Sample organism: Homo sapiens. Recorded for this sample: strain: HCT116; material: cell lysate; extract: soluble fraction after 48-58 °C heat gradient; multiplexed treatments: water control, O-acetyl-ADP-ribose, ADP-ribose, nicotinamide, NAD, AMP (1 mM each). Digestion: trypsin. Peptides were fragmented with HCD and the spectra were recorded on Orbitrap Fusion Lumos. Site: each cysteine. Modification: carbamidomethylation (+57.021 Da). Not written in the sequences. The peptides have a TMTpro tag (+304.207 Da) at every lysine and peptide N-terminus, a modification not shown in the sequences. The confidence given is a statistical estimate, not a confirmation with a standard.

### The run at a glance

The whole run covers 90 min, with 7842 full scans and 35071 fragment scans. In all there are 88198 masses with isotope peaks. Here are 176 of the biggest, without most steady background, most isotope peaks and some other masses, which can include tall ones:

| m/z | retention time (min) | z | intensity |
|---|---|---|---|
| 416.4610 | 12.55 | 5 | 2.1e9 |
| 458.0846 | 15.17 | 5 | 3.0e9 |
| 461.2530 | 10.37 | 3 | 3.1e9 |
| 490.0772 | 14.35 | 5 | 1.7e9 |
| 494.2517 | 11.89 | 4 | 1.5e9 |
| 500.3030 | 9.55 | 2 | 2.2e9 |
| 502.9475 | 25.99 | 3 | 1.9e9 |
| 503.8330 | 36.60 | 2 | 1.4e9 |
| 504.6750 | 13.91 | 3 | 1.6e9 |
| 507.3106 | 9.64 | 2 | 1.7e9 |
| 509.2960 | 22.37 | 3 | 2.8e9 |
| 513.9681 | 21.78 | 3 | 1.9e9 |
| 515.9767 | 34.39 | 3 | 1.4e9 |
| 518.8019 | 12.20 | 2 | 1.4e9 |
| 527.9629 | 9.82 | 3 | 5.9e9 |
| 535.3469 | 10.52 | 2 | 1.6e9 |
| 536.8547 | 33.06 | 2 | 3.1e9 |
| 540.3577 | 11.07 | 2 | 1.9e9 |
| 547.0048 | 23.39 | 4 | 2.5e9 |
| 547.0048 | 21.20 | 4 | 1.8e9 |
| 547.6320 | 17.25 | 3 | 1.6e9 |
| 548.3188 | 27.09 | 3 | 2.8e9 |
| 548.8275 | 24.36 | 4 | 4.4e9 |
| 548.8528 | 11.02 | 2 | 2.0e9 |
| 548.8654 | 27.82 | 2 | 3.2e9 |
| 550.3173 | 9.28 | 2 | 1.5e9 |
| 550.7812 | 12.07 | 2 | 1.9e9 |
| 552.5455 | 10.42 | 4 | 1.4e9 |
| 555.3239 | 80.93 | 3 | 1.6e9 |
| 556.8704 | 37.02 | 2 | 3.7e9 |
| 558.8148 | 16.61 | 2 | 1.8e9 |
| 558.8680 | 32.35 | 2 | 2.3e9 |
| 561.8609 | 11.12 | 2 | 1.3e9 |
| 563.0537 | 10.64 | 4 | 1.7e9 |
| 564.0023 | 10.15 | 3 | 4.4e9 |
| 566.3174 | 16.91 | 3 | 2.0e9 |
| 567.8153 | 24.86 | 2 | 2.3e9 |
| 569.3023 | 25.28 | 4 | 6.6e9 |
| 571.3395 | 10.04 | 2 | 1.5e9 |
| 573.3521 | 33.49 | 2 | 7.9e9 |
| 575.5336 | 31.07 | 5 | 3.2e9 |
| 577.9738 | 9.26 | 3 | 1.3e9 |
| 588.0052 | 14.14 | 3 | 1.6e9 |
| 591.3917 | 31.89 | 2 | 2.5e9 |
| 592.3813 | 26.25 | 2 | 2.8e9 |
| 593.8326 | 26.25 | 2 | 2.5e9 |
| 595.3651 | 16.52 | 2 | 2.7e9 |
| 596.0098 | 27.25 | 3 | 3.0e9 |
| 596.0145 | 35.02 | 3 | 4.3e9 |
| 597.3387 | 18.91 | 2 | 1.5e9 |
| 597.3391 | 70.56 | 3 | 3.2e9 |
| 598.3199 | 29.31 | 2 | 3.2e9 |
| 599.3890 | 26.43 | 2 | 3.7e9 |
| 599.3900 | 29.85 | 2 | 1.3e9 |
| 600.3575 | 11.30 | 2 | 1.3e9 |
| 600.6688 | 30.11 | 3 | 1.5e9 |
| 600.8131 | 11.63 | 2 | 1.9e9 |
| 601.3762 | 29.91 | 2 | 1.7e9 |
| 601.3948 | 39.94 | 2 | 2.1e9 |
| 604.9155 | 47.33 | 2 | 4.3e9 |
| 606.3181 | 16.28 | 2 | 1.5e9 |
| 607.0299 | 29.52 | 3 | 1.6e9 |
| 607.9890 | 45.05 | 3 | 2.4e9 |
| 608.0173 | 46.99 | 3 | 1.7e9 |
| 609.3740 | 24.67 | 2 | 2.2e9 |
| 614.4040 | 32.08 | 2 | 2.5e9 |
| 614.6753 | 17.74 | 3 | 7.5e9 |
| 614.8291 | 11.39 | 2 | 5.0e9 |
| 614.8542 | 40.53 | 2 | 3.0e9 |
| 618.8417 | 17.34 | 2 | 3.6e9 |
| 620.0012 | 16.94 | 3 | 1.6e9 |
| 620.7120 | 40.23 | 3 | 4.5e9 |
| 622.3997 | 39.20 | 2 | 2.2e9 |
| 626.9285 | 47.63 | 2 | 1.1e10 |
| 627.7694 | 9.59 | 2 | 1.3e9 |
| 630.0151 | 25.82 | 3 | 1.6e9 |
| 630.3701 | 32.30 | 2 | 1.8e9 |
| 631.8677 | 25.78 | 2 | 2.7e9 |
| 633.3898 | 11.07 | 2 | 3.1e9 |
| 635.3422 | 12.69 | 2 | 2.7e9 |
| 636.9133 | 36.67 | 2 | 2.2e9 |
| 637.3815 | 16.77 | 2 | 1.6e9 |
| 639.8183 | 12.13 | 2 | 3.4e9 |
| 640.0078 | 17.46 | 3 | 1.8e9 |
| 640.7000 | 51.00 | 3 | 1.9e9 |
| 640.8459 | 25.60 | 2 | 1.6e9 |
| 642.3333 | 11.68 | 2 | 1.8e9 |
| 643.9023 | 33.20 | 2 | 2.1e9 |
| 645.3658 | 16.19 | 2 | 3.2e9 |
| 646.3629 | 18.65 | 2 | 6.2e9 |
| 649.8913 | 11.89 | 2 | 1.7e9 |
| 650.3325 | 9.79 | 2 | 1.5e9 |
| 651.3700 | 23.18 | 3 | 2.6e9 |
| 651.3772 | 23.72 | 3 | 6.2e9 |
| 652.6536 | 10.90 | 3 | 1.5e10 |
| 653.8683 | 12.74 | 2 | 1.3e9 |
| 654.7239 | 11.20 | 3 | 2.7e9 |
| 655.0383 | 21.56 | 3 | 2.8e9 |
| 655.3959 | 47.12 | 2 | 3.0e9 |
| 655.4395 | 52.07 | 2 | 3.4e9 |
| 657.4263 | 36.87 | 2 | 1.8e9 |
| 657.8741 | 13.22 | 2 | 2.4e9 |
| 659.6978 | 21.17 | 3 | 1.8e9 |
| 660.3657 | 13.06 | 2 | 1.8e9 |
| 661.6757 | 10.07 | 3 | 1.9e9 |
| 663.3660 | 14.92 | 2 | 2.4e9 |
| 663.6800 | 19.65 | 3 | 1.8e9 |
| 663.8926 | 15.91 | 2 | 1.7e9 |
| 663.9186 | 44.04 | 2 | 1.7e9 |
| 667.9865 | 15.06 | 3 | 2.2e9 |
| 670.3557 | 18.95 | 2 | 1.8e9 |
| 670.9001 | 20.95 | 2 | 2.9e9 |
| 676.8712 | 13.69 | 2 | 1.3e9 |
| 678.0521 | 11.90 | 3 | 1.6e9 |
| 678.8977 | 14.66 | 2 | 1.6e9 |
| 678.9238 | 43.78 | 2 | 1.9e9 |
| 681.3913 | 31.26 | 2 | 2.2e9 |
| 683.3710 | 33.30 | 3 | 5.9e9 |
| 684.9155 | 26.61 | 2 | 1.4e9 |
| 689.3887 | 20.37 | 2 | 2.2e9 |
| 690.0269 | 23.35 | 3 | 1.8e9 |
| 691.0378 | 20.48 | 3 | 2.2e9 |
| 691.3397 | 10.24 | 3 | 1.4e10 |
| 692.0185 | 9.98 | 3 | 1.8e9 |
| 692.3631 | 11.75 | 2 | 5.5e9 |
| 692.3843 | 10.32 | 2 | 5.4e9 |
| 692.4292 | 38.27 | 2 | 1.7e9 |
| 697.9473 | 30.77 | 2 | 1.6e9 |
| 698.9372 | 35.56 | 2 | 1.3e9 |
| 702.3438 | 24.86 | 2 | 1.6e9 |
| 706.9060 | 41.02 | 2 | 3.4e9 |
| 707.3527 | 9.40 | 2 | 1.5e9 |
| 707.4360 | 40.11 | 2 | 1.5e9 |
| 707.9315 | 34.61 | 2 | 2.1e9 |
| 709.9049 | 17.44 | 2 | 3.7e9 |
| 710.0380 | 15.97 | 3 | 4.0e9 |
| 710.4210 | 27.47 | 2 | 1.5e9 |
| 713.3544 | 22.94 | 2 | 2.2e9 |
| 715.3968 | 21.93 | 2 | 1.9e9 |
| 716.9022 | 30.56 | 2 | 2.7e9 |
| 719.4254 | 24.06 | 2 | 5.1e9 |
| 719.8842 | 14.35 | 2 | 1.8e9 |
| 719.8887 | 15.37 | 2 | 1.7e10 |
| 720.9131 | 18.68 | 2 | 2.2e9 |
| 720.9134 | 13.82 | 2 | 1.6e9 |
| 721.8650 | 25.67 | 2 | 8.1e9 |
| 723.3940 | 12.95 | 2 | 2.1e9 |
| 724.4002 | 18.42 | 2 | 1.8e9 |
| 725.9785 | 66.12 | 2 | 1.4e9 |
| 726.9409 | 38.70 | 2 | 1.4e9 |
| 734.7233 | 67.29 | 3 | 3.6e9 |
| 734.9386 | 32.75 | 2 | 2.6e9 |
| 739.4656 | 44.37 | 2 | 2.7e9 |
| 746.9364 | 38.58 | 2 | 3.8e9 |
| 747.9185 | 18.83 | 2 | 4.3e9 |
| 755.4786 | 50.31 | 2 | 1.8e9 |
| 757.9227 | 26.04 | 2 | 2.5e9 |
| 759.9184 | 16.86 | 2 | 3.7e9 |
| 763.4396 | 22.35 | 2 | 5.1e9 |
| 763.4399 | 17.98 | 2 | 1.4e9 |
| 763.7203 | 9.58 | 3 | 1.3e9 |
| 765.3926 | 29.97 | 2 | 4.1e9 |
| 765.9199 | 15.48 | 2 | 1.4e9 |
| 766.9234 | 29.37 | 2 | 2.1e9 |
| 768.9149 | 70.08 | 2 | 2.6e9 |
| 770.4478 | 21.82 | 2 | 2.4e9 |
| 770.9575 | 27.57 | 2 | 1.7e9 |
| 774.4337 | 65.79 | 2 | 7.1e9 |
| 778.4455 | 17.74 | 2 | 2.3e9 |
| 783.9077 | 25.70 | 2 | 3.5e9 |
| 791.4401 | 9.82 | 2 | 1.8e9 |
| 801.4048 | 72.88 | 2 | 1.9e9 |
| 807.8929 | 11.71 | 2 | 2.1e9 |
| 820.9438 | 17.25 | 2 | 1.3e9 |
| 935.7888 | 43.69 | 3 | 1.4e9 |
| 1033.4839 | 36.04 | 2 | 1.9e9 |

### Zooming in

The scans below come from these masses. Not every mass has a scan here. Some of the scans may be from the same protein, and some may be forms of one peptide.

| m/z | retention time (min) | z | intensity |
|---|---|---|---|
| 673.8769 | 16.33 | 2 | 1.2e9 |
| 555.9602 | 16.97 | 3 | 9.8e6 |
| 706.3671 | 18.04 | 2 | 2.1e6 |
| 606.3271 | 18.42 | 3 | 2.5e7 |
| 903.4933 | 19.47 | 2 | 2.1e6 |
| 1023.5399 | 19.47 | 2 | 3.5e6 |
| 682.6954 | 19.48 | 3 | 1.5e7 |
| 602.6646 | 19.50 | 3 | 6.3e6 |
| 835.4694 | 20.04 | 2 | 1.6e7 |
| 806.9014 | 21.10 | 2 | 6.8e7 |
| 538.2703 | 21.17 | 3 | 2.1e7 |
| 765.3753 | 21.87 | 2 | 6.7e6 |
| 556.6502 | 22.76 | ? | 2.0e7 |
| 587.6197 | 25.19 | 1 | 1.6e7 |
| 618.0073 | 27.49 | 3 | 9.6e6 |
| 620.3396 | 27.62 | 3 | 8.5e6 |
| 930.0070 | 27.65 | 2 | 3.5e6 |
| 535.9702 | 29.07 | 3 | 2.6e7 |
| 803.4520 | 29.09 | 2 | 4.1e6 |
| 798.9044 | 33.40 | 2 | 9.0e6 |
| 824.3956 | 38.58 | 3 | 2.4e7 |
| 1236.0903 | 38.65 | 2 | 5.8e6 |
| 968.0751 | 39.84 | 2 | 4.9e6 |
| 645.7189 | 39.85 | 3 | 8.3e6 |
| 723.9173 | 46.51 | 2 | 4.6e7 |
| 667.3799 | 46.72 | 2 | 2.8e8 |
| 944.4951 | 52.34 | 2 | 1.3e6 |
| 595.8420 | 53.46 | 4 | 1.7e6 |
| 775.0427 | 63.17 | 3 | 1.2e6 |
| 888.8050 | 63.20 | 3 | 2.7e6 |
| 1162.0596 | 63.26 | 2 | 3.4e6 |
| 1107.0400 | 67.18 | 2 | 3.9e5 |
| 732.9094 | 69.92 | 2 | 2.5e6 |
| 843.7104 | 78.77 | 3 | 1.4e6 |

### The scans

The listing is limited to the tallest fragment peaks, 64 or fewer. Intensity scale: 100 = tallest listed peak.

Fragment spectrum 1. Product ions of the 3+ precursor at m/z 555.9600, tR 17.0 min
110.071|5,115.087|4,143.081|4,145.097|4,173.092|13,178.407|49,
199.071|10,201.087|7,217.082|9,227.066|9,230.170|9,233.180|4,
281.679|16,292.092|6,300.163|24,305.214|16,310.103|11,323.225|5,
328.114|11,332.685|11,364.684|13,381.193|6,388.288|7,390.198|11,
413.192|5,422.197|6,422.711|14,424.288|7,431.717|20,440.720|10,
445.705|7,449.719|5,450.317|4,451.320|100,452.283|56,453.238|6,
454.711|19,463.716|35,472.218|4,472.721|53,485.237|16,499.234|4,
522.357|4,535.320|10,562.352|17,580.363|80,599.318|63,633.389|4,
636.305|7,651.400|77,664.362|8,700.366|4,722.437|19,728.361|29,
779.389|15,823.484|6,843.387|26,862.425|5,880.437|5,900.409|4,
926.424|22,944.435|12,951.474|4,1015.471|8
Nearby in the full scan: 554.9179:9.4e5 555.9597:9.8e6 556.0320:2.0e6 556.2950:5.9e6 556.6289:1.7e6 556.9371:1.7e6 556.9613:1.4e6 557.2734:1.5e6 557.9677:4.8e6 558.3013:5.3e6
Annotated peaks:
* 115.087 = int(AA-CO)
* 143.081 = int(AA)
* 145.097 = int(TA-CO)
* 173.092 = int(TA)
* 199.071 = int(DT-H2O)
* 201.087 = int(AE)
* 217.082 = int(DT)
* 281.679 = y(2)-H2O^2
* 305.214 = cleaved tag
* 424.288 = a(1)
* 451.320 = y(1)
* 452.283 = b(1)
* 535.320 = b(2)-CH4SO
* 562.352 = y(2)-H2O
* 580.363 = y(2)
* 599.318 = b(2)
* 633.389 = y(3)-H2O
* 651.400 = y(3)
* 664.362 = b(3)-CH4SO
* 700.366 = a(3)
* 722.437 = y(4)
* 728.361 = b(3)
* 779.389 = b(4)-CH4SO
* 823.484 = y(5)
* 843.387 = b(4)
* 880.437 = b(5)-CH4SO
* 926.424 = b(5)-H2O
* 944.435 = b(5)
* 951.474 = b(6)-CH4SO
* 1015.471 = b(6)
Peptide call: FM(+15.99)EDTAAEK (confidence 99%)
Source protein: Aminoacylase-1 (ACY1, Q03154)

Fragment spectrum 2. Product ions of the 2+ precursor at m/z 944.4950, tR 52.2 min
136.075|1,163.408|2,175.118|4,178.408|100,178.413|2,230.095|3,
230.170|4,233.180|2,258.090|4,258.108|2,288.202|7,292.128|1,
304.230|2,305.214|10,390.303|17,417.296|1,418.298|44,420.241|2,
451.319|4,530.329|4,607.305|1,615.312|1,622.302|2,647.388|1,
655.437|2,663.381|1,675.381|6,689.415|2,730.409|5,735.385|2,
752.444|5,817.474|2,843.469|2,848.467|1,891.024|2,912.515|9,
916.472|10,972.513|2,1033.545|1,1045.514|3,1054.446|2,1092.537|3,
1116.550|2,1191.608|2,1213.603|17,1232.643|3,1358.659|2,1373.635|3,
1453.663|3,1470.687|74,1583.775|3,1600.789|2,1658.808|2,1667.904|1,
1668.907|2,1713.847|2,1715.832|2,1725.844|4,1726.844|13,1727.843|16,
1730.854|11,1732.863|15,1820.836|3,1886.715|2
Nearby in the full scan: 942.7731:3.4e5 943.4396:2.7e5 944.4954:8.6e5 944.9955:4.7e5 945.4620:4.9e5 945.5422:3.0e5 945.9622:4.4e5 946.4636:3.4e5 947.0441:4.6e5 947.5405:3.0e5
Annotated peaks:
* 175.118 = y(1)
* 230.095 = int(PC-CO)
* 258.090 = int(PC)
* 258.108 = int(AEG)
* 288.202 = y(2)
* 305.214 = cleaved tag
* 390.303 = a(1)
* 418.298 = b(1)
* 530.329 = y(4)
* 607.305 = y(11)^2
* 647.388 = a(3)
* 675.381 = b(3)
* 730.409 = y(6)
* 843.469 = b(5)
* 916.472 = y(8)
* 972.513 = b(6)
* 1045.514 = y(9)
* 1116.550 = y(10)
* 1213.603 = y(11)
* 1358.659 = b(10)
* 1373.635 = y(12)
* 1453.663 = y(13)-NH3
* 1470.687 = y(13)
* 1600.789 = b(12)
Peptide call: LPCPAEGEAELELR (confidence 99%)
Source protein: [F-actin]-monooxygenase MICAL3 (MICAL3, Q7RTP6)

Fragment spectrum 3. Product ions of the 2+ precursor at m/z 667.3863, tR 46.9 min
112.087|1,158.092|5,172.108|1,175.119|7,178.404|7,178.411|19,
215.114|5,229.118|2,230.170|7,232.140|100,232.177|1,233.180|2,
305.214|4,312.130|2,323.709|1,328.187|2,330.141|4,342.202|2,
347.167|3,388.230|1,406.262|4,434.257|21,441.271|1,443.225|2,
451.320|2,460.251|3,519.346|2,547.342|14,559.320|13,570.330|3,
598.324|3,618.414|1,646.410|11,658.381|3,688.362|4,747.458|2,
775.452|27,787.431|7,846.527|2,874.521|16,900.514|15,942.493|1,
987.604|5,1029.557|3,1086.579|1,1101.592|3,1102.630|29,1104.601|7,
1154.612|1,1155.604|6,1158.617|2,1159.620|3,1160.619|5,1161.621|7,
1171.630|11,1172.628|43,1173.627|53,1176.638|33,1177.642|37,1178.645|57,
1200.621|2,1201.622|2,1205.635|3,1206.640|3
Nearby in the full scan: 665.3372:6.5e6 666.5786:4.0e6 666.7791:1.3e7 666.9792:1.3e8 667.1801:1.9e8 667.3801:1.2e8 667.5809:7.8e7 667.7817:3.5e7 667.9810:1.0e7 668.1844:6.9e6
Annotated peaks:
* 112.087 = imm. R-NH3
* 158.092 = y(1)-NH3
* 175.119 = y(1)
* 215.114 = y(2)-NH3
* 229.118 = int(VE)
* 232.140 = y(2)
* 305.214 = cleaved tag
* 328.187 = int(VEV)
* 330.141 = y(3)-NH3
* 342.202 = int(IVE)
* 347.167 = y(3)
* 406.262 = a(1)
* 434.257 = b(1)
* 441.271 = int(IVEV)
* 443.225 = y(4)-NH3
* 460.251 = y(4)
* 519.346 = a(2)
* 547.342 = b(2)
* 559.320 = y(5)
* 618.414 = a(3)
* 646.410 = b(3)
* 658.381 = precursor-H2O^2
* 688.362 = y(6)
* 747.458 = a(4)
* 775.452 = b(4)
* 787.431 = y(7)
* 846.527 = a(5)
* 874.521 = b(5)
* 900.514 = y(8)
* 987.604 = b(6)
* 1102.630 = b(7)
Peptide call: EIVEVLDGR (confidence 99%)
Source protein: Isoform 2 of Coiled-coil and C2 domain-containing protein 1B (CC2D1B, Q5T0F9-2) (or a close relative)

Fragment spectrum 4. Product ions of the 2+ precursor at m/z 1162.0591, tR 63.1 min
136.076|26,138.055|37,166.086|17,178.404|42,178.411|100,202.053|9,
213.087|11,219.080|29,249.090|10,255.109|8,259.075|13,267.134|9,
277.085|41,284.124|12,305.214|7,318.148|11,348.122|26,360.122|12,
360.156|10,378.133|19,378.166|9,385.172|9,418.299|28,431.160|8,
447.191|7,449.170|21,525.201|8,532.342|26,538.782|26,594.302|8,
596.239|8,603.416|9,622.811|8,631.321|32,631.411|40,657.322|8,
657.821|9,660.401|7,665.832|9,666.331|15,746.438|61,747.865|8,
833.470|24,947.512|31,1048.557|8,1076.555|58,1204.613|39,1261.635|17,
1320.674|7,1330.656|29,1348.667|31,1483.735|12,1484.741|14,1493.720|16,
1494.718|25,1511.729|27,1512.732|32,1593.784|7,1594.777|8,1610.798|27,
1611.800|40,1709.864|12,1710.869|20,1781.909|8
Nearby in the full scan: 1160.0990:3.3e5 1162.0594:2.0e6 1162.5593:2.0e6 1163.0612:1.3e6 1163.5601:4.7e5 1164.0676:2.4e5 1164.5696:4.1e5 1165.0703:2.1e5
Annotated peaks:
* 136.076 = imm. Y
* 166.086 = y(1)
* 219.080 = int(AM(+15.99))
* 249.090 = int(M(+15.99)E-CO)
* 259.075 = int(M(+15.99)E-H2O)
* 267.134 = y(2)
* 277.085 = int(M(+15.99)E)
* 305.214 = cleaved tag
* 318.148 = int(VAM(+15.99))
* 348.122 = int(AM(+15.99)E)
* 360.122 = int(M(+15.99)ET-H2O)
* 378.133 = int(M(+15.99)ET)
* 378.166 = y(3)-H2O
* 418.299 = b(1)
* 447.191 = int(VAM(+15.99)E)
* 449.170 = int(AM(+15.99)ET)
* 525.201 = y(4)-H2O
* 532.342 = b(2)
* 596.239 = y(5)-H2O
* 603.416 = a(3)
* 631.411 = b(3)
* 746.438 = b(4)
* 833.470 = b(5)
* 947.512 = b(6)
* 1048.557 = a(7)
* 1076.555 = b(7)
* 1204.613 = b(8)
* 1261.635 = b(9)
* 1320.674 = a(10)
* 1330.656 = b(10)-H2O
* 1348.667 = b(10)
* 1483.735 = a(11)
* 1484.741 = a(11)+i
* 1493.720 = b(11)-H2O
* 1494.718 = b(11)-H2O+i
* 1511.729 = b(11)
* 1512.732 = b(11)+i
* 1593.784 = b(12)-NH3
* 1594.777 = b(12)-NH3+i
* 1610.798 = b(12)
* 1611.800 = b(12)+i
* 1709.864 = b(13)
* 1710.869 = b(13)+i
Peptide call: LNVDSNEQGSYVVAM(+15.99)ETF (confidence 99%)
Source protein: DNA damage-binding protein 1 (DDB1, Q16531)

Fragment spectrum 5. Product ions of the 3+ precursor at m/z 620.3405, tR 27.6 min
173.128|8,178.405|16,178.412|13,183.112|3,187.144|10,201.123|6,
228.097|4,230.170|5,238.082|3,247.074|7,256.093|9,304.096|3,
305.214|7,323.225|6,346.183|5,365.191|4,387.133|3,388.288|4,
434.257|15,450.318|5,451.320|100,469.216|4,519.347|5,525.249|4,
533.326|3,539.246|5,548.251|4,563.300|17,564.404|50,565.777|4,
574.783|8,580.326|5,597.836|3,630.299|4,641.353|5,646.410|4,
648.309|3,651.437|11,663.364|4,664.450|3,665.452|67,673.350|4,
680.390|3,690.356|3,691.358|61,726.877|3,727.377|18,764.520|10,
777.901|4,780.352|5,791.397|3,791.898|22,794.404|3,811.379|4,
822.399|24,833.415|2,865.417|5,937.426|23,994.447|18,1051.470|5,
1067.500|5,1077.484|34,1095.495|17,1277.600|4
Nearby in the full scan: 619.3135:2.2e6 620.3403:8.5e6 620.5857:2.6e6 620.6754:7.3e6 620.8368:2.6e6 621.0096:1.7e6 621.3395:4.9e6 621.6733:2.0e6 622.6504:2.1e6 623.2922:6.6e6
Annotated peaks:
* 173.128 = int(TV-CO)
* 183.112 = int(TV-H2O)
* 201.123 = int(TV)
* 247.074 = int(MD)
* 304.096 = int(MDG)
* 305.214 = cleaved tag
* 434.257 = b(1)
* 451.320 = y(1)
* 563.300 = b(2)
* 564.404 = y(2)
* 663.364 = a(3)
* 665.452 = y(3)
* 673.350 = b(3)-H2O
* 691.358 = b(3)
* 764.520 = y(4)
* 794.404 = a(4)
* 822.399 = b(4)
* 937.426 = b(5)
* 994.447 = b(6)
* 1067.500 = a(7)
* 1077.484 = b(7)-H2O
* 1095.495 = b(7)
* 1277.600 = b(9)-H2O
Peptide call: EEQMDGTVTLK (confidence 99%)
Source protein: DNA damage-binding protein 1 (DDB1, Q16531)

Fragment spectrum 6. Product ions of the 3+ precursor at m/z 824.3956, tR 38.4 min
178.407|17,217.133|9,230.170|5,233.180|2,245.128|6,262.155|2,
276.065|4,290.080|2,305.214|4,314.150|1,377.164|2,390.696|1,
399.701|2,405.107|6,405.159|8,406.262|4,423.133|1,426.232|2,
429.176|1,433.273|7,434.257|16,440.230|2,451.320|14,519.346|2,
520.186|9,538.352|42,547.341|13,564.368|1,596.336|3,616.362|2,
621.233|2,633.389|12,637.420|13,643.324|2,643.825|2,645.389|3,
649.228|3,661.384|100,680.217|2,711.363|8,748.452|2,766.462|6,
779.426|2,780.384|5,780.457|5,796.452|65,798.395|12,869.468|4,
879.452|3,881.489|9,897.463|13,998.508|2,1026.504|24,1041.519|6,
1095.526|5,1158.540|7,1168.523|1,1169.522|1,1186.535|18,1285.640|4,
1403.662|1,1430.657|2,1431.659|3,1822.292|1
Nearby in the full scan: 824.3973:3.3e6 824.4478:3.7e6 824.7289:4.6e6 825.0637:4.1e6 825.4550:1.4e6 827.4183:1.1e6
Annotated peaks:
* 305.214 = cleaved tag
* 405.107 = int(CDE)
* 405.159 = int(CPF)
* 423.133 = int(FCD)
* 433.273 = b(1)
* 451.320 = y(1)
* 520.186 = int(PFCD)
* 538.352 = y(2)
* 596.336 = b(2)
* 637.420 = y(3)
* 643.324 = y(8)^2
* 643.825 = y(8)^2+i
* 649.228 = int(PFCDE)
* 711.363 = b(3)
* 748.452 = y(4)-H2O
* 766.462 = y(4)
* 780.384 = b(4)-H2O
* 798.395 = b(4)
* 869.468 = a(5)
* 879.452 = b(5)-H2O
* 881.489 = y(5)
* 897.463 = b(5)
* 998.508 = a(6)
* 1026.504 = b(6)
* 1041.519 = y(6)
* 1158.540 = a(7)
* 1168.523 = b(7)-H2O
* 1169.522 = b(7)-H2O+i
* 1186.535 = b(7)
* 1285.640 = y(8)
* 1430.657 = b(9)
Peptide call: QYDSVECPFCDEVSK (confidence 99%)
Source protein: Cyclin-dependent kinase 9 (CDK9, P50750)

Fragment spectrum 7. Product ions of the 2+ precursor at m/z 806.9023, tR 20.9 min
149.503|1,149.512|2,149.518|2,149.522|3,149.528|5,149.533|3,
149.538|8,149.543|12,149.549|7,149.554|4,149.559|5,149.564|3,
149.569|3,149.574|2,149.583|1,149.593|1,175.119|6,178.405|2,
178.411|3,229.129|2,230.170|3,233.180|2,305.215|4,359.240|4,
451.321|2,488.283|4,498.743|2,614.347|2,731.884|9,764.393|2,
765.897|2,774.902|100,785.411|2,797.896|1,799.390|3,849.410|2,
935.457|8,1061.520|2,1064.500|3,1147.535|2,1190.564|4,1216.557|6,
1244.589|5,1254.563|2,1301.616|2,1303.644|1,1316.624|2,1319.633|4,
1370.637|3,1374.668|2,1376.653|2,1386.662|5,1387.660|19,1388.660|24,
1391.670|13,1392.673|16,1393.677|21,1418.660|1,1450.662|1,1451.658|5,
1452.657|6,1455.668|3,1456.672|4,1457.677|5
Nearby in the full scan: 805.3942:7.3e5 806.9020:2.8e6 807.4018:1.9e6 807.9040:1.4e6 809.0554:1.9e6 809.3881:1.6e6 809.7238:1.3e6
Annotated peaks:
* 175.119 = y(1)
* 229.129 = y(2)-NH3
* 305.215 = cleaved tag
* 359.240 = y(3)
* 488.283 = y(4)
* 614.347 = b(3)-CH4SO
* 764.393 = y(6)
* 774.902 = precursor-CH4SO^2
* 785.411 = b(5)-CH4SO
* 797.896 = precursor-H2O^2
* 849.410 = b(5)
* 935.457 = y(8)
* 1061.520 = b(7)-CH4SO
* 1064.500 = y(9)
* 1147.535 = y(10)-CH4SO
* 1190.564 = b(8)-CH4SO
* 1254.563 = b(8)
* 1303.644 = b(9)-CH4SO
Peptide call: PM(+15.99)EGNFEEIAR (confidence 85%) or other (confidence 15%)
Source protein: DNA damage-binding protein 1 (DDB1, Q16531)

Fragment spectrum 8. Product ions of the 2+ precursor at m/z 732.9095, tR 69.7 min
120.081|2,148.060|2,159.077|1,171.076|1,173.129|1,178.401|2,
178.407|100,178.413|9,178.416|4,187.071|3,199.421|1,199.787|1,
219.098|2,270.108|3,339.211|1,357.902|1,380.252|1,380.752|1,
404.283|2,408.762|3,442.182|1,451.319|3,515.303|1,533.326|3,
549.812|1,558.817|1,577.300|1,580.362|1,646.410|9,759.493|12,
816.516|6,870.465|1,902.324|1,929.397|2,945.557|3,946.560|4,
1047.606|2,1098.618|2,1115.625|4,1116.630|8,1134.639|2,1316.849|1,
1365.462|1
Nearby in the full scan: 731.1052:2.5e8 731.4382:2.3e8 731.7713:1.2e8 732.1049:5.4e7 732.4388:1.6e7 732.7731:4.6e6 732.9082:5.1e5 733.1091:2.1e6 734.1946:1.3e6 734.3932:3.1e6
Annotated peaks:
* 148.060 = y(1)
* 219.098 = y(2)
* 404.283 = b(1)
* 533.326 = b(2)
* 646.410 = b(3)
* 759.493 = b(4)
* 816.516 = b(5)
* 945.557 = b(6)
* 1115.625 = b(8)-H2O
Peptide call: VELLGETSIAE (confidence 99%)
Source protein: DNA damage-binding protein 1 (DDB1, Q16531)

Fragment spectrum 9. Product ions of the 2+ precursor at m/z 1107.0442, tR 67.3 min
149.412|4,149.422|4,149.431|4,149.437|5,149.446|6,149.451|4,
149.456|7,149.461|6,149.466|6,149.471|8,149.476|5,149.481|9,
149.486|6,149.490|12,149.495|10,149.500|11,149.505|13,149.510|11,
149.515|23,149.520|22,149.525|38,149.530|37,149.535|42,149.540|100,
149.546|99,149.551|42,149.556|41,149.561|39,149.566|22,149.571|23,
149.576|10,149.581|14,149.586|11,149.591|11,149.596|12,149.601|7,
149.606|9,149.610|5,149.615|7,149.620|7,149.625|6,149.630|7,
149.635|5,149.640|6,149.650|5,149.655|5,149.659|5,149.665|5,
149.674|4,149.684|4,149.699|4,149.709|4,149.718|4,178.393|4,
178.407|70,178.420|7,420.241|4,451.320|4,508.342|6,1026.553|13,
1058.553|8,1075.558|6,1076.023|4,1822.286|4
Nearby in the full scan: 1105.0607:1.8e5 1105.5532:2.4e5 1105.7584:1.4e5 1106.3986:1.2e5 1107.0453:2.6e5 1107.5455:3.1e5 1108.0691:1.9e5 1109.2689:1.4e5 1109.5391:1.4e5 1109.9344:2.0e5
Annotated peaks: none
Peptide call: unidentified

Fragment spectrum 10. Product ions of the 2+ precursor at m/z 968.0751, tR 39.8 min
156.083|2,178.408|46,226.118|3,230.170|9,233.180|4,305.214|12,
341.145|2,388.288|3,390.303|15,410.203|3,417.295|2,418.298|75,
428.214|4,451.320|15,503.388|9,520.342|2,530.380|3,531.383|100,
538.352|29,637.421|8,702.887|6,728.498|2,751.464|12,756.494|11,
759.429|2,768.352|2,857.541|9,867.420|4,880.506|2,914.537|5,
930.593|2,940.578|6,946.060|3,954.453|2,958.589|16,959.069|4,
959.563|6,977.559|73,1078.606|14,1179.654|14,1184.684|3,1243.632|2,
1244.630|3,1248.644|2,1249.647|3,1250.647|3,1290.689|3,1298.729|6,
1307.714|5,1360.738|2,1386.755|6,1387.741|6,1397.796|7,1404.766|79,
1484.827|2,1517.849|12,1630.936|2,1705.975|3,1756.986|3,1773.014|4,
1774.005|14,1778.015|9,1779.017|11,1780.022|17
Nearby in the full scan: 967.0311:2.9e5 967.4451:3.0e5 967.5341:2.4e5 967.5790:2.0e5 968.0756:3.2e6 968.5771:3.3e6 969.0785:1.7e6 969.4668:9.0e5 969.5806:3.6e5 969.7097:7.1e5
Annotated peaks:
* 226.118 = int(PQ)
* 305.214 = cleaved tag
* 341.145 = int(PEN)
* 390.303 = a(1)
* 418.298 = b(1)
* 428.214 = int(PQTT)
* 451.320 = y(1)
* 503.388 = a(2)
* 520.342 = y(2)-H2O
* 531.383 = b(2)
* 538.352 = y(2)
* 637.421 = y(3)
* 702.887 = y(10)^2
* 728.498 = a(4)
* 751.464 = y(4)
* 756.494 = b(4)
* 759.429 = y(11)^2
* 857.541 = b(5)
* 880.506 = y(5)
* 930.593 = a(6)
* 940.578 = b(6)-H2O
* 958.589 = b(6)
* 959.069 = precursor-H2O^2
* 959.563 = precursor-NH3^2
* 977.559 = y(6)
* 1078.606 = y(7)
* 1179.654 = y(8)
* 1184.684 = b(8)
* 1290.689 = y(9)-NH3
* 1298.729 = b(9)
* 1307.714 = y(9)
* 1386.755 = y(10)-H2O
* 1387.741 = y(10)-NH3
* 1397.796 = b(10)
* 1404.766 = y(10)
* 1484.827 = b(11)
* 1517.849 = y(11)
Peptide call: LLPQTTPENVSK (confidence 99%)
Source protein: [F-actin]-monooxygenase MICAL3 (MICAL3, Q7RTP6)

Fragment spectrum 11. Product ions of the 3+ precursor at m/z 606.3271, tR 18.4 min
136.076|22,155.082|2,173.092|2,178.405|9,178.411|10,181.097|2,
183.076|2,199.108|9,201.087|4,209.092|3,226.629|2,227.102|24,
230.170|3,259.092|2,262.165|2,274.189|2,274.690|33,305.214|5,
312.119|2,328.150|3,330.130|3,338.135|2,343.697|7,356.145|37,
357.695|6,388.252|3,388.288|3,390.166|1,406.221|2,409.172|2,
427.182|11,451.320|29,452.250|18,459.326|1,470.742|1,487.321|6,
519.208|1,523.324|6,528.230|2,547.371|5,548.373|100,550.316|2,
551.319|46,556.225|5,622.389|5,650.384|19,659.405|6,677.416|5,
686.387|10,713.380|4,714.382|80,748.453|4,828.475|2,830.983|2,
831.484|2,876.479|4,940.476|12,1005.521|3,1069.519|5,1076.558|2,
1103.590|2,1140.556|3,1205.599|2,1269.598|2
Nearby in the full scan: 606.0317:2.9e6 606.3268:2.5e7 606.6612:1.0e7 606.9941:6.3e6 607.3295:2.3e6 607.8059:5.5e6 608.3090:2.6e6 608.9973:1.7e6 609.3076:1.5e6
Annotated peaks:
* 136.076 = imm. Y
* 173.092 = int(EA-CO)
* 183.076 = int(EA-H2O)
* 199.108 = int(PE-CO)
* 201.087 = int(EA)
* 209.092 = int(PE-H2O)
* 227.102 = int(PE)
* 259.092 = int(EE)
* 274.690 = y(2)^2
* 305.214 = cleaved tag
* 312.119 = int(EEA-H2O)
* 330.130 = int(EEA)
* 338.135 = int(PEE-H2O)
* 356.145 = int(PEE)
* 390.166 = int(YPE)
* 427.182 = int(PEEA)
* 451.320 = y(1)
* 452.250 = b(1)
* 487.321 = b(2)-CH4SO
* 519.208 = int(YPEE)
* 523.324 = a(2)
* 548.373 = y(2)
* 551.319 = b(2)
* 556.225 = int(PEEAE)
* 650.384 = b(3)-CH4SO
* 659.405 = y(3)-H2O
* 677.416 = y(3)
* 686.387 = a(3)
* 714.382 = b(3)
* 748.453 = y(4)
* 876.479 = b(5)-CH4SO
* 940.476 = b(5)
* 1005.521 = b(6)-CH4SO
* 1069.519 = b(6)
* 1076.558 = b(7)-CH4SO
* 1103.590 = y(7)
* 1140.556 = b(7)
* 1205.599 = b(8)-CH4SO
* 1269.598 = b(8)
Peptide call: M(+15.99)VYPEEAEPK (confidence 99%)
Source protein: DNA damage-binding protein 1 (DDB1, Q16531)

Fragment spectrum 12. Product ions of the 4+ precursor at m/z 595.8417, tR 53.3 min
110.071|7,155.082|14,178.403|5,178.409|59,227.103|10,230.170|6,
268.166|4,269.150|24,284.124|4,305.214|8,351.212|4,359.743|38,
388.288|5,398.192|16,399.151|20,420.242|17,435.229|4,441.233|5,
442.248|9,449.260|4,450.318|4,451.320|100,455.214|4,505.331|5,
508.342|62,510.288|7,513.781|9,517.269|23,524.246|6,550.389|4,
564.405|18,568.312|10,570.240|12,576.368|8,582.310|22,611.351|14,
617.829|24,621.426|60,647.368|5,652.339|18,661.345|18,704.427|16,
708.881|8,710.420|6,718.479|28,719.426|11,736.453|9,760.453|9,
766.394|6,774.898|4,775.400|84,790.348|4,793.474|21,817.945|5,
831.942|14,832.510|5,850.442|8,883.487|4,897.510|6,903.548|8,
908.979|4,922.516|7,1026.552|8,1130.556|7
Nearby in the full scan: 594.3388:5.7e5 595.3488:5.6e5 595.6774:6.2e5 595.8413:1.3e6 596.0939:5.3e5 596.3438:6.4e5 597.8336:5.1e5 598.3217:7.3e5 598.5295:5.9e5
Annotated peaks:
* 110.071 = imm. H
* 155.082 = int(PG)
* 268.166 = int(LPG)
* 305.214 = cleaved tag
* 359.743 = y(4)^2
* 420.242 = b(1)
* 441.233 = b(10)^3
* 449.260 = b(6)^2
* 451.320 = y(1)
* 513.781 = b(7)^2
* 517.269 = b(12)^3
* 564.405 = y(2)
* 582.310 = b(8)^2
* 617.829 = b(9)^2
* 621.426 = y(3)
* 647.368 = b(4)
* 652.339 = b(10)-H2O^2
* 661.345 = b(10)^2
* 708.881 = b(11)-H2O^2
* 718.479 = y(4)
* 760.453 = b(5)
* 766.394 = b(12)-H2O^2
* 775.400 = b(12)^2
* 831.942 = b(13)^2
* 897.510 = b(6)
* 908.979 = b(15)^2
* 1026.552 = b(7)
Peptide call: N(+0.98)GIGIHEHASIDLPGIK (confidence 99%)
Source protein: DNA damage-binding protein 1 (DDB1, Q16531)

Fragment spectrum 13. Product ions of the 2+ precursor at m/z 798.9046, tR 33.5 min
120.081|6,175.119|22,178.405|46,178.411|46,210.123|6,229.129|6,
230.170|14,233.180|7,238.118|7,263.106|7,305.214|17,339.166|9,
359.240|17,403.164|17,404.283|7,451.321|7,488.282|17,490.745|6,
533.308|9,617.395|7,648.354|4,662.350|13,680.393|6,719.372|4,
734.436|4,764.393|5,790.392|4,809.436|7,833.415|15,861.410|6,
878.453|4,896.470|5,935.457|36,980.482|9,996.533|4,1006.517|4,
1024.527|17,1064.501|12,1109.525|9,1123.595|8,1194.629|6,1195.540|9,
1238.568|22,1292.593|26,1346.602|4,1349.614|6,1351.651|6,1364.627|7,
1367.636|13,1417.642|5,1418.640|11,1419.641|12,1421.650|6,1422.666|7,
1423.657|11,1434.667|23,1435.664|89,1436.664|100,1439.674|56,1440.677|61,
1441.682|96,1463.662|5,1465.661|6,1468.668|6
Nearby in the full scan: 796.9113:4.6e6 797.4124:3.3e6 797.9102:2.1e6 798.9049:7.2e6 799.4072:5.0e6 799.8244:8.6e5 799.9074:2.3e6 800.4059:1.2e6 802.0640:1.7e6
Compared with scan 7, the neutral mass is about 16.00 Da lighter. Recurring here: that scan's y(1), y(3), y(4), y(6), y(8) and y(9). Shifted by that mass: that scan's b(5) to 833.415, b(8) to 1238.568.
Annotated peaks:
* 120.081 = imm. F
* 175.119 = y(1)
* 229.129 = y(2)-NH3
* 305.214 = cleaved tag
* 359.240 = y(3)
* 488.282 = y(4)
* 533.308 = b(2)
* 662.350 = b(3)
* 719.372 = b(4)
* 764.393 = y(6)
* 790.392 = precursor-NH3^2
* 833.415 = b(5)
* 861.410 = y(7)-NH3
* 935.457 = y(8)
* 980.482 = b(6)
* 1064.501 = y(9)
* 1109.525 = b(7)
* 1195.540 = y(10)
* 1238.568 = b(8)
* 1351.651 = b(9)
Peptide call: PMEGNFEEIAR (confidence 99%)
Source protein: DNA damage-binding protein 1 (DDB1, Q16531)

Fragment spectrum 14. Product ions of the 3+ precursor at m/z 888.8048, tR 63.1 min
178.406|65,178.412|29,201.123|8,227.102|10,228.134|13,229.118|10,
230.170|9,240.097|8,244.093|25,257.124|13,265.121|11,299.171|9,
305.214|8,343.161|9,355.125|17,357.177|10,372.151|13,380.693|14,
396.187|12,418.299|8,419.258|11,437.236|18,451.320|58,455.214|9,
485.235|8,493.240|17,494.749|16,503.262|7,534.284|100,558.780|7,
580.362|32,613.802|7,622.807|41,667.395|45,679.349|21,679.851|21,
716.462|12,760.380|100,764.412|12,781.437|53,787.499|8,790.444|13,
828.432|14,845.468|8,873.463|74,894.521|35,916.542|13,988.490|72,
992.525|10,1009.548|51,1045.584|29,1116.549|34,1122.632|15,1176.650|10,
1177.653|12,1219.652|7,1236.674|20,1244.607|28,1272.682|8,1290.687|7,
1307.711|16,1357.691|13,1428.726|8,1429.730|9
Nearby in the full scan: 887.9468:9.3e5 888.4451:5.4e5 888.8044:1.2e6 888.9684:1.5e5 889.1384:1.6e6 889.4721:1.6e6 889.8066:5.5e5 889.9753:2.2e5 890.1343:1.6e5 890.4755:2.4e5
Annotated peaks:
* 201.123 = int(LD-CO)
* 227.102 = int(PE)
* 228.134 = int(NL)
* 229.118 = int(LD)
* 244.093 = int(DQ)
* 257.124 = int(QQ)
* 299.171 = int(LAN)
* 305.214 = cleaved tag
* 343.161 = int(NLD)
* 357.177 = int(LDQ)
* 372.151 = int(DQQ)
* 419.258 = b(1)
* 451.320 = y(1)
* 455.214 = int(DPEL)
* 485.235 = int(LDQQ)
* 534.284 = b(2)
* 580.362 = y(2)
* 667.395 = y(3)
* 760.380 = b(4)
* 764.412 = y(4)-NH3
* 781.437 = y(4)
* 845.468 = a(5)
* 873.463 = b(5)
* 894.521 = y(5)
* 988.490 = b(6)
* 992.525 = y(6)-NH3
* 1009.548 = y(6)
* 1116.549 = b(7)
* 1122.632 = y(7)
* 1219.652 = y(8)-NH3
* 1236.674 = y(8)
* 1244.607 = b(8)
* 1290.687 = y(9)-NH3
* 1307.711 = y(9)
* 1357.691 = b(9)
* 1428.726 = b(10)
* 1429.730 = b(10)+i
Peptide call: NDPELDQQLANLDLNSEK (confidence 99%)
Source protein: ATP-dependent RNA helicase DDX3Y (DDX3Y, O15523)

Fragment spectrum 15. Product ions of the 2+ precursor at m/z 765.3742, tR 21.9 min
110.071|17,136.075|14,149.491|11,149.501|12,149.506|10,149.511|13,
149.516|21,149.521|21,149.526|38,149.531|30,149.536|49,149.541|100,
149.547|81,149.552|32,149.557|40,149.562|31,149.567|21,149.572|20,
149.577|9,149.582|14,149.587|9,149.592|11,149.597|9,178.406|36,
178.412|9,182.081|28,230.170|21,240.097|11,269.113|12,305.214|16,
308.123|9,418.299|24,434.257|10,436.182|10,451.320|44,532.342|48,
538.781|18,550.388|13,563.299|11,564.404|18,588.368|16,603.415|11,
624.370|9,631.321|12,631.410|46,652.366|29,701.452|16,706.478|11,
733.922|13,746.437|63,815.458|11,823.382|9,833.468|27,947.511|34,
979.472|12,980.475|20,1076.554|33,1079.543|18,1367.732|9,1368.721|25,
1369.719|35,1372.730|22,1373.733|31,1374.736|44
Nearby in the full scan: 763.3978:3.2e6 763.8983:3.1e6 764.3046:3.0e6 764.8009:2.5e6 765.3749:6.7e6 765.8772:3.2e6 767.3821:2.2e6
Compared with scan 4, the neutral mass is about 793.37 Da lighter. Shared peaks include that scan's b(1), b(2), b(3), b(4), b(5), b(6) and b(7).
Annotated peaks:
* 136.075 = imm. Y
* 182.081 = y(1)
* 269.113 = y(2)
* 305.214 = cleaved tag
* 308.123 = y(3)-H2O
* 418.299 = b(1)
* 436.182 = y(4)-H2O
* 532.342 = b(2)
* 603.415 = a(3)
* 631.410 = b(3)
* 746.437 = b(4)
* 815.458 = b(5)-H2O
* 833.468 = b(5)
* 947.511 = b(6)
* 1076.554 = b(7)
Peptide call: LNVDSNEQGSY (confidence 99%)
Source protein: DNA damage-binding protein 1 (DDB1, Q16531)

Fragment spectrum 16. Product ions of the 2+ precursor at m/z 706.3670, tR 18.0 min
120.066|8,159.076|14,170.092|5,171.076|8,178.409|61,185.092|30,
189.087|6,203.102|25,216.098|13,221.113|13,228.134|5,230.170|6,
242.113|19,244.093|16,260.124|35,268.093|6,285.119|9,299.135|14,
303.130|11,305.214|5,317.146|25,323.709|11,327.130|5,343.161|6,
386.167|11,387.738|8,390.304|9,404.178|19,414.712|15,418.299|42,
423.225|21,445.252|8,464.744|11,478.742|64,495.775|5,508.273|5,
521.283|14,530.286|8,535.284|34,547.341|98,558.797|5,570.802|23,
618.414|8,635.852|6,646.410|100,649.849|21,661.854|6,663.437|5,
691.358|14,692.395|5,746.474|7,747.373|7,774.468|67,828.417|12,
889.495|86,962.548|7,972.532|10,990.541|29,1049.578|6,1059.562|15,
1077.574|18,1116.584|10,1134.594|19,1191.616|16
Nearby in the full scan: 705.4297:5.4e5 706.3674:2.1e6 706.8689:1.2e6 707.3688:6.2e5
Annotated peaks:
* 120.066 = y(1)
* 159.076 = int(GT)
* 171.076 = int(TS-H2O)
* 189.087 = int(TS)
* 203.102 = y(2)-H2O
* 216.098 = int(GGT)
* 221.113 = y(2)
* 228.134 = int(VQ)
* 244.093 = int(QD)
* 260.124 = y(3)-H2O
* 303.130 = int(TSGG)
* 305.214 = cleaved tag
* 317.146 = y(4)-H2O
* 343.161 = int(VQD)
* 390.304 = a(1)
* 404.178 = y(5)-H2O
* 418.299 = b(1)
* 547.341 = b(2)
* 618.414 = a(3)
* 646.410 = b(3)
* 746.474 = a(4)
* 774.468 = b(4)
* 889.495 = b(5)
* 962.548 = a(6)
* 972.532 = b(6)-H2O
* 990.541 = b(6)
* 1049.578 = a(7)
* 1059.562 = b(7)-H2O
* 1077.574 = b(7)
* 1116.584 = b(8)-H2O
* 1134.594 = b(8)
* 1191.616 = b(9)
Peptide call: IEVQDTSGGTT (confidence 99%)
Source protein: DNA damage-binding protein 1 (DDB1, Q16531)

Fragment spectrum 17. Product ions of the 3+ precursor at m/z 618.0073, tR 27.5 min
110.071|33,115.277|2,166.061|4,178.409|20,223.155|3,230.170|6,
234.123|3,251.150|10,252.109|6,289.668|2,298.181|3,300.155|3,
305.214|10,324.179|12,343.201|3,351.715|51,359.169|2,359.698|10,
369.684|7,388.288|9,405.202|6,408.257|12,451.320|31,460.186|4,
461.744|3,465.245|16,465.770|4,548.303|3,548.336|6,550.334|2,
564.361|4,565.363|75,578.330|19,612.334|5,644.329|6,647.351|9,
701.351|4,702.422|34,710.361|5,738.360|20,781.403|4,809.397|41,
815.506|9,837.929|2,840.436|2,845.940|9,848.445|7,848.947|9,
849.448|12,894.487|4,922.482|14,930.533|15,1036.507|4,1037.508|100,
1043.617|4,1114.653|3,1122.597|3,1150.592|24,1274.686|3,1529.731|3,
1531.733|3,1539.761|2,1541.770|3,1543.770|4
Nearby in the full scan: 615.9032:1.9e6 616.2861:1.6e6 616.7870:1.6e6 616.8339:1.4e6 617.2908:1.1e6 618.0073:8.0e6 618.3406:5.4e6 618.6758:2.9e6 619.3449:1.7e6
Annotated peaks:
* 110.071 = imm. H
* 223.155 = int(IH-CO)
* 251.150 = int(IH)
* 252.109 = int(HN)
* 300.155 = int(AID)
* 305.214 = cleaved tag
* 343.201 = y(3)-NH3^2
* 351.715 = y(3)^2
* 408.257 = y(4)^2
* 451.320 = y(1)
* 460.186 = int(CAID)
* 465.245 = b(1)
* 465.770 = y(5)^2
* 548.336 = y(2)-NH3
* 550.334 = a(2)
* 565.363 = y(2)
* 578.330 = b(2)
* 612.334 = precursor-NH3^3
* 644.329 = b(8)^2
* 701.351 = b(9)^2
* 702.422 = y(3)
* 710.361 = a(3)
* 738.360 = b(3)
* 781.403 = a(4)
* 809.397 = b(4)
* 815.506 = y(4)
* 894.487 = a(5)
* 922.482 = b(5)
* 930.533 = y(5)
* 1037.508 = b(6)
* 1043.617 = y(6)
* 1114.653 = y(7)
* 1122.597 = a(7)
* 1150.592 = b(7)
* 1274.686 = y(8)
Peptide call: CLCAIDIHNK (confidence 99%)
Source protein: Ergosterol biosynthetic protein 28 homolog (ERG28, Q9UKR5)

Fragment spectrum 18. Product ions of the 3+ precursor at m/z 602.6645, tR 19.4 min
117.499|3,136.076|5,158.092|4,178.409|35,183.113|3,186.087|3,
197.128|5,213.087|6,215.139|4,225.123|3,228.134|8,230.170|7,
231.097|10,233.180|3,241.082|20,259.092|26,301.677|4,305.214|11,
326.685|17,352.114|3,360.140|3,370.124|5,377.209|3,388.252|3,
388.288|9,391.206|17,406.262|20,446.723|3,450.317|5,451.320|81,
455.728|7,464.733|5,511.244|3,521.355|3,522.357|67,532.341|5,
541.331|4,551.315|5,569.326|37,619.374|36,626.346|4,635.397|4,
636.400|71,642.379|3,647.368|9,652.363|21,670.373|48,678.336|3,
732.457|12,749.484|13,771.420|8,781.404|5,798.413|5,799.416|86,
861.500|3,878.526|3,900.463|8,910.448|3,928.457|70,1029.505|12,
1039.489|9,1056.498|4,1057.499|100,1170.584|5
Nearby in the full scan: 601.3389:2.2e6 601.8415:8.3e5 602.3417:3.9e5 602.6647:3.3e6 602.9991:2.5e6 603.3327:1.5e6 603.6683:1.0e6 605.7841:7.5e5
Annotated peaks:
* 136.076 = imm. Y
* 158.092 = int(NA-CO)
* 186.087 = int(NA)
* 213.087 = int(TE-H2O)
* 228.134 = int(LN)
* 231.097 = int(TE)
* 241.082 = int(EE-H2O)
* 259.092 = int(EE)
* 305.214 = cleaved tag
* 360.140 = int(TEE)
* 406.262 = b(1)
* 451.320 = y(1)
* 522.357 = y(2)
* 541.331 = a(2)
* 551.315 = b(2)-H2O
* 569.326 = b(2)
* 619.374 = y(3)-NH3
* 636.400 = y(3)
* 642.379 = a(3)
* 652.363 = b(3)-H2O
* 670.373 = b(3)
* 732.457 = y(4)-NH3
* 749.484 = y(4)
* 771.420 = a(4)
* 781.404 = b(4)-H2O
* 799.416 = b(4)
* 861.500 = y(5)-NH3
* 878.526 = y(5)
* 900.463 = a(5)
* 910.448 = b(5)-H2O
* 928.457 = b(5)
* 1029.505 = a(6)
* 1039.489 = b(6)-H2O
* 1057.499 = b(6)
* 1170.584 = b(7)
Peptide call: TYTEEELNAK (confidence 99%)
Source protein: [F-actin]-monooxygenase MICAL3 (MICAL3, Q7RTP6)

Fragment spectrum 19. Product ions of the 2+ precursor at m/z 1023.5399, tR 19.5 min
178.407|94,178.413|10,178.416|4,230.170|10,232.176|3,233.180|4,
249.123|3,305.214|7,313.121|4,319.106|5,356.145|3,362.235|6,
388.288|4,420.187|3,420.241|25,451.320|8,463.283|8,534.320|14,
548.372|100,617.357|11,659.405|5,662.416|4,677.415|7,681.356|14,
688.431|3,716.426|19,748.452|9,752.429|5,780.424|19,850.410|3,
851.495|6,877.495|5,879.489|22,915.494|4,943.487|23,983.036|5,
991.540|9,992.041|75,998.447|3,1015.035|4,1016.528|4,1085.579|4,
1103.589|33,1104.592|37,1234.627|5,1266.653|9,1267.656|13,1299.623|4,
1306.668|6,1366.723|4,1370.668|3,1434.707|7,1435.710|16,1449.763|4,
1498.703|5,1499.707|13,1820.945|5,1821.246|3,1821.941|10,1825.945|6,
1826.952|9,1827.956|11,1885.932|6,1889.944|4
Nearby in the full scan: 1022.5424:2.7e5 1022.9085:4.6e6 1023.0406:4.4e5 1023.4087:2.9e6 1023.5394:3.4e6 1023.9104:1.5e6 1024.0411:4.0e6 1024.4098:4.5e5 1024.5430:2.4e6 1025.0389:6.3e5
Against scan 11, the neutral mass is about 229.11 Da heavier. The peaks in common include scan 11's y(1), y(2), y(3), y(4) and y(7). Moved by the same mass: that scan's b(1) to 681.356 (b(4) here), b(2) to 780.424 (b(5) here), b(3) to 943.487 (b(6) here), b(8) to 1498.703 (b(11) here).
Annotated peaks:
* 305.214 = cleaved tag
* 356.145 = int(PEE)
* 362.235 = b(1)
* 451.320 = y(1)
* 463.283 = b(2)
* 534.320 = b(3)
* 548.372 = y(2)
* 617.357 = b(4)-CH4SO
* 659.405 = y(3)-H2O
* 677.415 = y(3)
* 681.356 = b(4)
* 716.426 = b(5)-CH4SO
* 748.452 = y(4)
* 752.429 = a(5)
* 780.424 = b(5)
* 877.495 = y(5)
* 879.489 = b(6)-CH4SO
* 915.494 = a(6)
* 943.487 = b(6)
* 991.540 = precursor-CH4SO^2
* 1015.035 = precursor-NH3^2
* 1085.579 = y(7)-H2O
* 1103.589 = y(7)
* 1104.592 = y(7)+i
* 1234.627 = b(9)-CH4SO
* 1266.653 = y(8)
* 1267.656 = y(8)+i
* 1434.707 = b(11)-CH4SO
* 1498.703 = b(11)
Peptide call: GTAM(+15.99)VYPEEAEPK (confidence 99%)
Source protein: DNA damage-binding protein 1 (DDB1, Q16531)

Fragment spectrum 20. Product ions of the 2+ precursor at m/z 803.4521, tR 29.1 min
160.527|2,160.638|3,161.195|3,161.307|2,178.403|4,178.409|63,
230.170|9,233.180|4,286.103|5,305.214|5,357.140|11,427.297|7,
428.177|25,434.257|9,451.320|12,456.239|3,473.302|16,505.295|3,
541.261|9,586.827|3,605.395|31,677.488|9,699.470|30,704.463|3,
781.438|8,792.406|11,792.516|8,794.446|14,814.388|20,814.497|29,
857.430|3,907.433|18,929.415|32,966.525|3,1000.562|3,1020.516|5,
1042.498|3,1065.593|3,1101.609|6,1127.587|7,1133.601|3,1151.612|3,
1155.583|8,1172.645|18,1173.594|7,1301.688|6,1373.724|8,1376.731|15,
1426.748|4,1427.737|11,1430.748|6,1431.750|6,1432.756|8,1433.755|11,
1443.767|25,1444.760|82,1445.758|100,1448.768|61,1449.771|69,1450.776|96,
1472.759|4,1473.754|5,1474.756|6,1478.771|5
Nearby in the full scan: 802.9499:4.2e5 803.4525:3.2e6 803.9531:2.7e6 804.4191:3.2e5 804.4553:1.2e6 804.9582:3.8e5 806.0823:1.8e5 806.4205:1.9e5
Annotated peaks:
* 305.214 = cleaved tag
* 434.257 = b(1)
* 451.320 = y(1)
* 505.295 = b(2)
* 586.827 = y(8)^2
* 677.488 = y(3)
* 792.406 = b(5)
* 794.446 = precursor-H2O^2
* 814.497 = y(4)
* 929.415 = b(6)
* 1000.562 = y(6)
* 1042.498 = b(7)
* 1101.609 = y(7)
* 1127.587 = a(8)
* 1155.583 = b(8)
* 1172.645 = y(8)
Peptide call: EATADDLIK, carrying a sodium ion in place of a proton (+21.982 Da) at an undetermined site (confidence 90%)
Source protein: DNA damage-binding protein 1 (DDB1, Q16531)

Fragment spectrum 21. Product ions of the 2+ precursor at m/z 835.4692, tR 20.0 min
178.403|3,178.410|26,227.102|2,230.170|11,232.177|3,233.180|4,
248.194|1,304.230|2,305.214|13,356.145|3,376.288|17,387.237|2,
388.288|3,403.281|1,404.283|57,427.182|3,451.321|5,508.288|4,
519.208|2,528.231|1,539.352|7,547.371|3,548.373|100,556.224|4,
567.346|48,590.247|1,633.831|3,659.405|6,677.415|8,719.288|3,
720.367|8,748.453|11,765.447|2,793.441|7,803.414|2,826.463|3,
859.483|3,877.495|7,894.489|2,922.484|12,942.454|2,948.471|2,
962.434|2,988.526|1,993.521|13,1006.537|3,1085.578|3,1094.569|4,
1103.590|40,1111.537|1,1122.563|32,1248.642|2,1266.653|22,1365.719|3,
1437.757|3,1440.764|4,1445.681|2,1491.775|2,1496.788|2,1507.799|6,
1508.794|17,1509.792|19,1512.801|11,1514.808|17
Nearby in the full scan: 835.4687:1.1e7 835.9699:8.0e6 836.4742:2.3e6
Relative to scan 11, this peptide measures about 147.04 Da lighter. The peaks in common include scan 11's y(1), y(2), y(3), y(4) and y(7). Shifted by that mass: scan 11's b(2) to 404.283 (b(1) here), b(3) to 567.346 (b(2) here), b(5) to 793.441 (b(4) here), b(6) to 922.484 (b(5) here), b(7) to 993.521 (b(6) here).
Annotated peaks:
* 227.102 = int(PE)
* 305.214 = cleaved tag
* 356.145 = int(PEE)
* 376.288 = a(1)
* 404.283 = b(1)
* 427.182 = int(PEEA)
* 451.321 = y(1)
* 519.208 = int(YPEE)
* 539.352 = a(2)
* 548.373 = y(2)
* 556.224 = int(PEEAE)
* 567.346 = b(2)
* 633.831 = y(8)^2
* 659.405 = y(3)-H2O
* 677.415 = y(3)
* 748.453 = y(4)
* 765.447 = a(4)
* 793.441 = b(4)
* 826.463 = precursor-H2O^2
* 859.483 = y(5)-H2O
* 877.495 = y(5)
* 894.489 = a(5)
* 922.484 = b(5)
* 988.526 = y(6)-H2O
* 993.521 = b(6)
* 1006.537 = y(6)
* 1085.578 = y(7)-H2O
* 1094.569 = a(7)
* 1103.590 = y(7)
* 1122.563 = b(7)
* 1248.642 = y(8)-H2O
* 1266.653 = y(8)
Peptide call: VYPEEAEPK (confidence 99%)
Source protein: DNA damage-binding protein 1 (DDB1, Q16531)

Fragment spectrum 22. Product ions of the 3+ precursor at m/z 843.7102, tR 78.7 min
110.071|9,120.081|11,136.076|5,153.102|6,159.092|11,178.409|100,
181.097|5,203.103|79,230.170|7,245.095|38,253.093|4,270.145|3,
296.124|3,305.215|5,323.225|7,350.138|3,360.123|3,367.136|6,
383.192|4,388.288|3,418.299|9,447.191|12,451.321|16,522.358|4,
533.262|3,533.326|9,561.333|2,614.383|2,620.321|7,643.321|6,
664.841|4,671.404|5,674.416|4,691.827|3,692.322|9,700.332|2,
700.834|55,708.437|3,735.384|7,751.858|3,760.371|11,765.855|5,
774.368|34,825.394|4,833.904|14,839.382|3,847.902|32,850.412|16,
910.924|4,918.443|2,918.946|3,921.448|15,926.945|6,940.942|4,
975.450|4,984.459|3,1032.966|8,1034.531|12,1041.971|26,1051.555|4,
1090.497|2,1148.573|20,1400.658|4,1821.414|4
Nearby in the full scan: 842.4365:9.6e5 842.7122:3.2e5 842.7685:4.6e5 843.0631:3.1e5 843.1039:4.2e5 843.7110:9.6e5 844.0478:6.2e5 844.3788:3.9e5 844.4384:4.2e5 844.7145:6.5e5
Annotated peaks:
* 110.071 = imm. H
* 120.081 = imm. F
* 159.092 = imm. W
* 203.103 = y(2)
* 245.095 = int(PM(+15.99))
* 253.093 = int(HD)
* 305.215 = cleaved tag
* 350.138 = y(3)
* 360.123 = int(DPM(+15.99))
* 367.136 = int(NHD)
* 383.192 = y(4)-CH4SO
* 418.299 = b(1)
* 447.191 = y(4)
* 533.326 = b(2)
* 643.321 = b(9)^2
* 691.827 = b(10)-H2O^2
* 692.322 = b(10)-NH3^2
* 700.834 = b(10)^2
* 735.384 = b(4)
* 765.855 = b(11)-NH3^2
* 774.368 = b(11)^2
* 839.382 = b(12)-NH3^2
* 847.902 = b(12)^2
* 850.412 = b(5)
* 921.448 = b(6)
* 940.942 = b(13)^2
* 975.450 = b(14)-H2O^2
* 984.459 = b(14)^2
* 1032.966 = b(15)-H2O^2
* 1034.531 = b(7)
* 1041.971 = b(15)^2
* 1090.497 = b(16)^2
* 1148.573 = b(8)
* 1400.658 = b(10)
Peptide call: IDSDDALNHDFFWSDPM(+15.99)PS (confidence 99%)
Source protein: Cyclin-dependent kinase 9 (CDK9, P50750)

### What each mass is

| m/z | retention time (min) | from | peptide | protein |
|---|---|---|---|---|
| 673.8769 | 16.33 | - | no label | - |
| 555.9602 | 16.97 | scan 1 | FM(+15.99)EDTAAEK | ACY1 |
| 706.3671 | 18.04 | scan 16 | IEVQDTSGGTT | DDB1 |
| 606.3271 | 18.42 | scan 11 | M(+15.99)VYPEEAEPK | DDB1 |
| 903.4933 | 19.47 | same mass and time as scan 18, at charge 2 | TYTEEELNAK | MICAL3 |
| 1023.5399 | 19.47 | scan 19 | GTAM(+15.99)VYPEEAEPK | DDB1 |
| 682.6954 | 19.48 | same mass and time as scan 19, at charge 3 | GTAM(+15.99)VYPEEAEPK | DDB1 |
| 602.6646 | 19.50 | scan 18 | TYTEEELNAK | MICAL3 |
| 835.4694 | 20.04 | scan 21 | VYPEEAEPK | DDB1 |
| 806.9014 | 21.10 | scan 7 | PM(+15.99)EGNFEEIAR | DDB1 |
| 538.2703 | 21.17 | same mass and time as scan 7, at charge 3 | PM(+15.99)EGNFEEIAR | DDB1 |
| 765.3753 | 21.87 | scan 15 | LNVDSNEQGSY | DDB1 |
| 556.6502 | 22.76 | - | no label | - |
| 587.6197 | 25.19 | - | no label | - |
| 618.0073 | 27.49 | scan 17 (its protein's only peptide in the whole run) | CLCAIDIHNK | ERG28 (rests on one peptide) |
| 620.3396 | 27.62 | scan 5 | EEQMDGTVTLK | DDB1 |
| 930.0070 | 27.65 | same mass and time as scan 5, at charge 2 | EEQMDGTVTLK | DDB1 |
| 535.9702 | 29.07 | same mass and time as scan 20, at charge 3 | EATADDLIK, carrying a sodium ion in place of a proton (+21.982 Da) at an undetermined site | DDB1 |
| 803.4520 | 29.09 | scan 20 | EATADDLIK + a sodium ion in place of a proton (+21.982 Da) (site open) | DDB1 |
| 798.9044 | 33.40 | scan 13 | PMEGNFEEIAR | DDB1 |
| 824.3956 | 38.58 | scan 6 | QYDSVECPFCDEVSK | CDK9 |
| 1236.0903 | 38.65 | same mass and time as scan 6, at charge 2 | QYDSVECPFCDEVSK | CDK9 |
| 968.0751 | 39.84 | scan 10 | LLPQTTPENVSK | MICAL3 |
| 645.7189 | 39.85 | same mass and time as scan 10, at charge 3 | LLPQTTPENVSK | MICAL3 |
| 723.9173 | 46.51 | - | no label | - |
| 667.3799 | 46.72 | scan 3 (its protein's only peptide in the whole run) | EIVEVLDGR | CC2D1B (or a close relative) (rests on one peptide) |
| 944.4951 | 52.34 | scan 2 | LPCPAEGEAELELR | MICAL3 |
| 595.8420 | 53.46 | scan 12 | N(+0.98)GIGIHEHASIDLPGIK | DDB1 |
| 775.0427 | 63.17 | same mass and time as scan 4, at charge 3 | LNVDSNEQGSYVVAM(+15.99)ETF | DDB1 |
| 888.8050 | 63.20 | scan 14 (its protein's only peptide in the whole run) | NDPELDQQLANLDLNSEK | DDX3Y (rests on one peptide) |
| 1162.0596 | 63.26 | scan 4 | LNVDSNEQGSYVVAM(+15.99)ETF | DDB1 |
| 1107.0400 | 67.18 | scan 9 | no label | - |
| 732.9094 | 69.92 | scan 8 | VELLGETSIAE | DDB1 |
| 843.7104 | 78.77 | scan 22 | IDSDDALNHDFFWSDPM(+15.99)PS | CDK9 |

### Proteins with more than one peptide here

- Scans 2, 10 and 18: 3 peptides of [F-actin]-monooxygenase MICAL3 (MICAL3, Q7RTP6). These scans cover residues 447-458, 1119-1132 and 1818-1827 of its 2002 residues.
- Scans 4, 5, 7, 8, 11, 12, 13, 15, 16, 19, 20 and 21: 11 peptides of DNA damage-binding protein 1 (DDB1, Q16531). These scans cover residues 288-298, 302-312, 336-353, 392-408, 740-750, 832-844, 937-947 and 1123-1131 of its 1140 residues.
- Scans 6 and 22: 2 peptides of Cyclin-dependent kinase 9 (CDK9, P50750). These scans cover residues 4-18 and 304-322 of its 372 residues.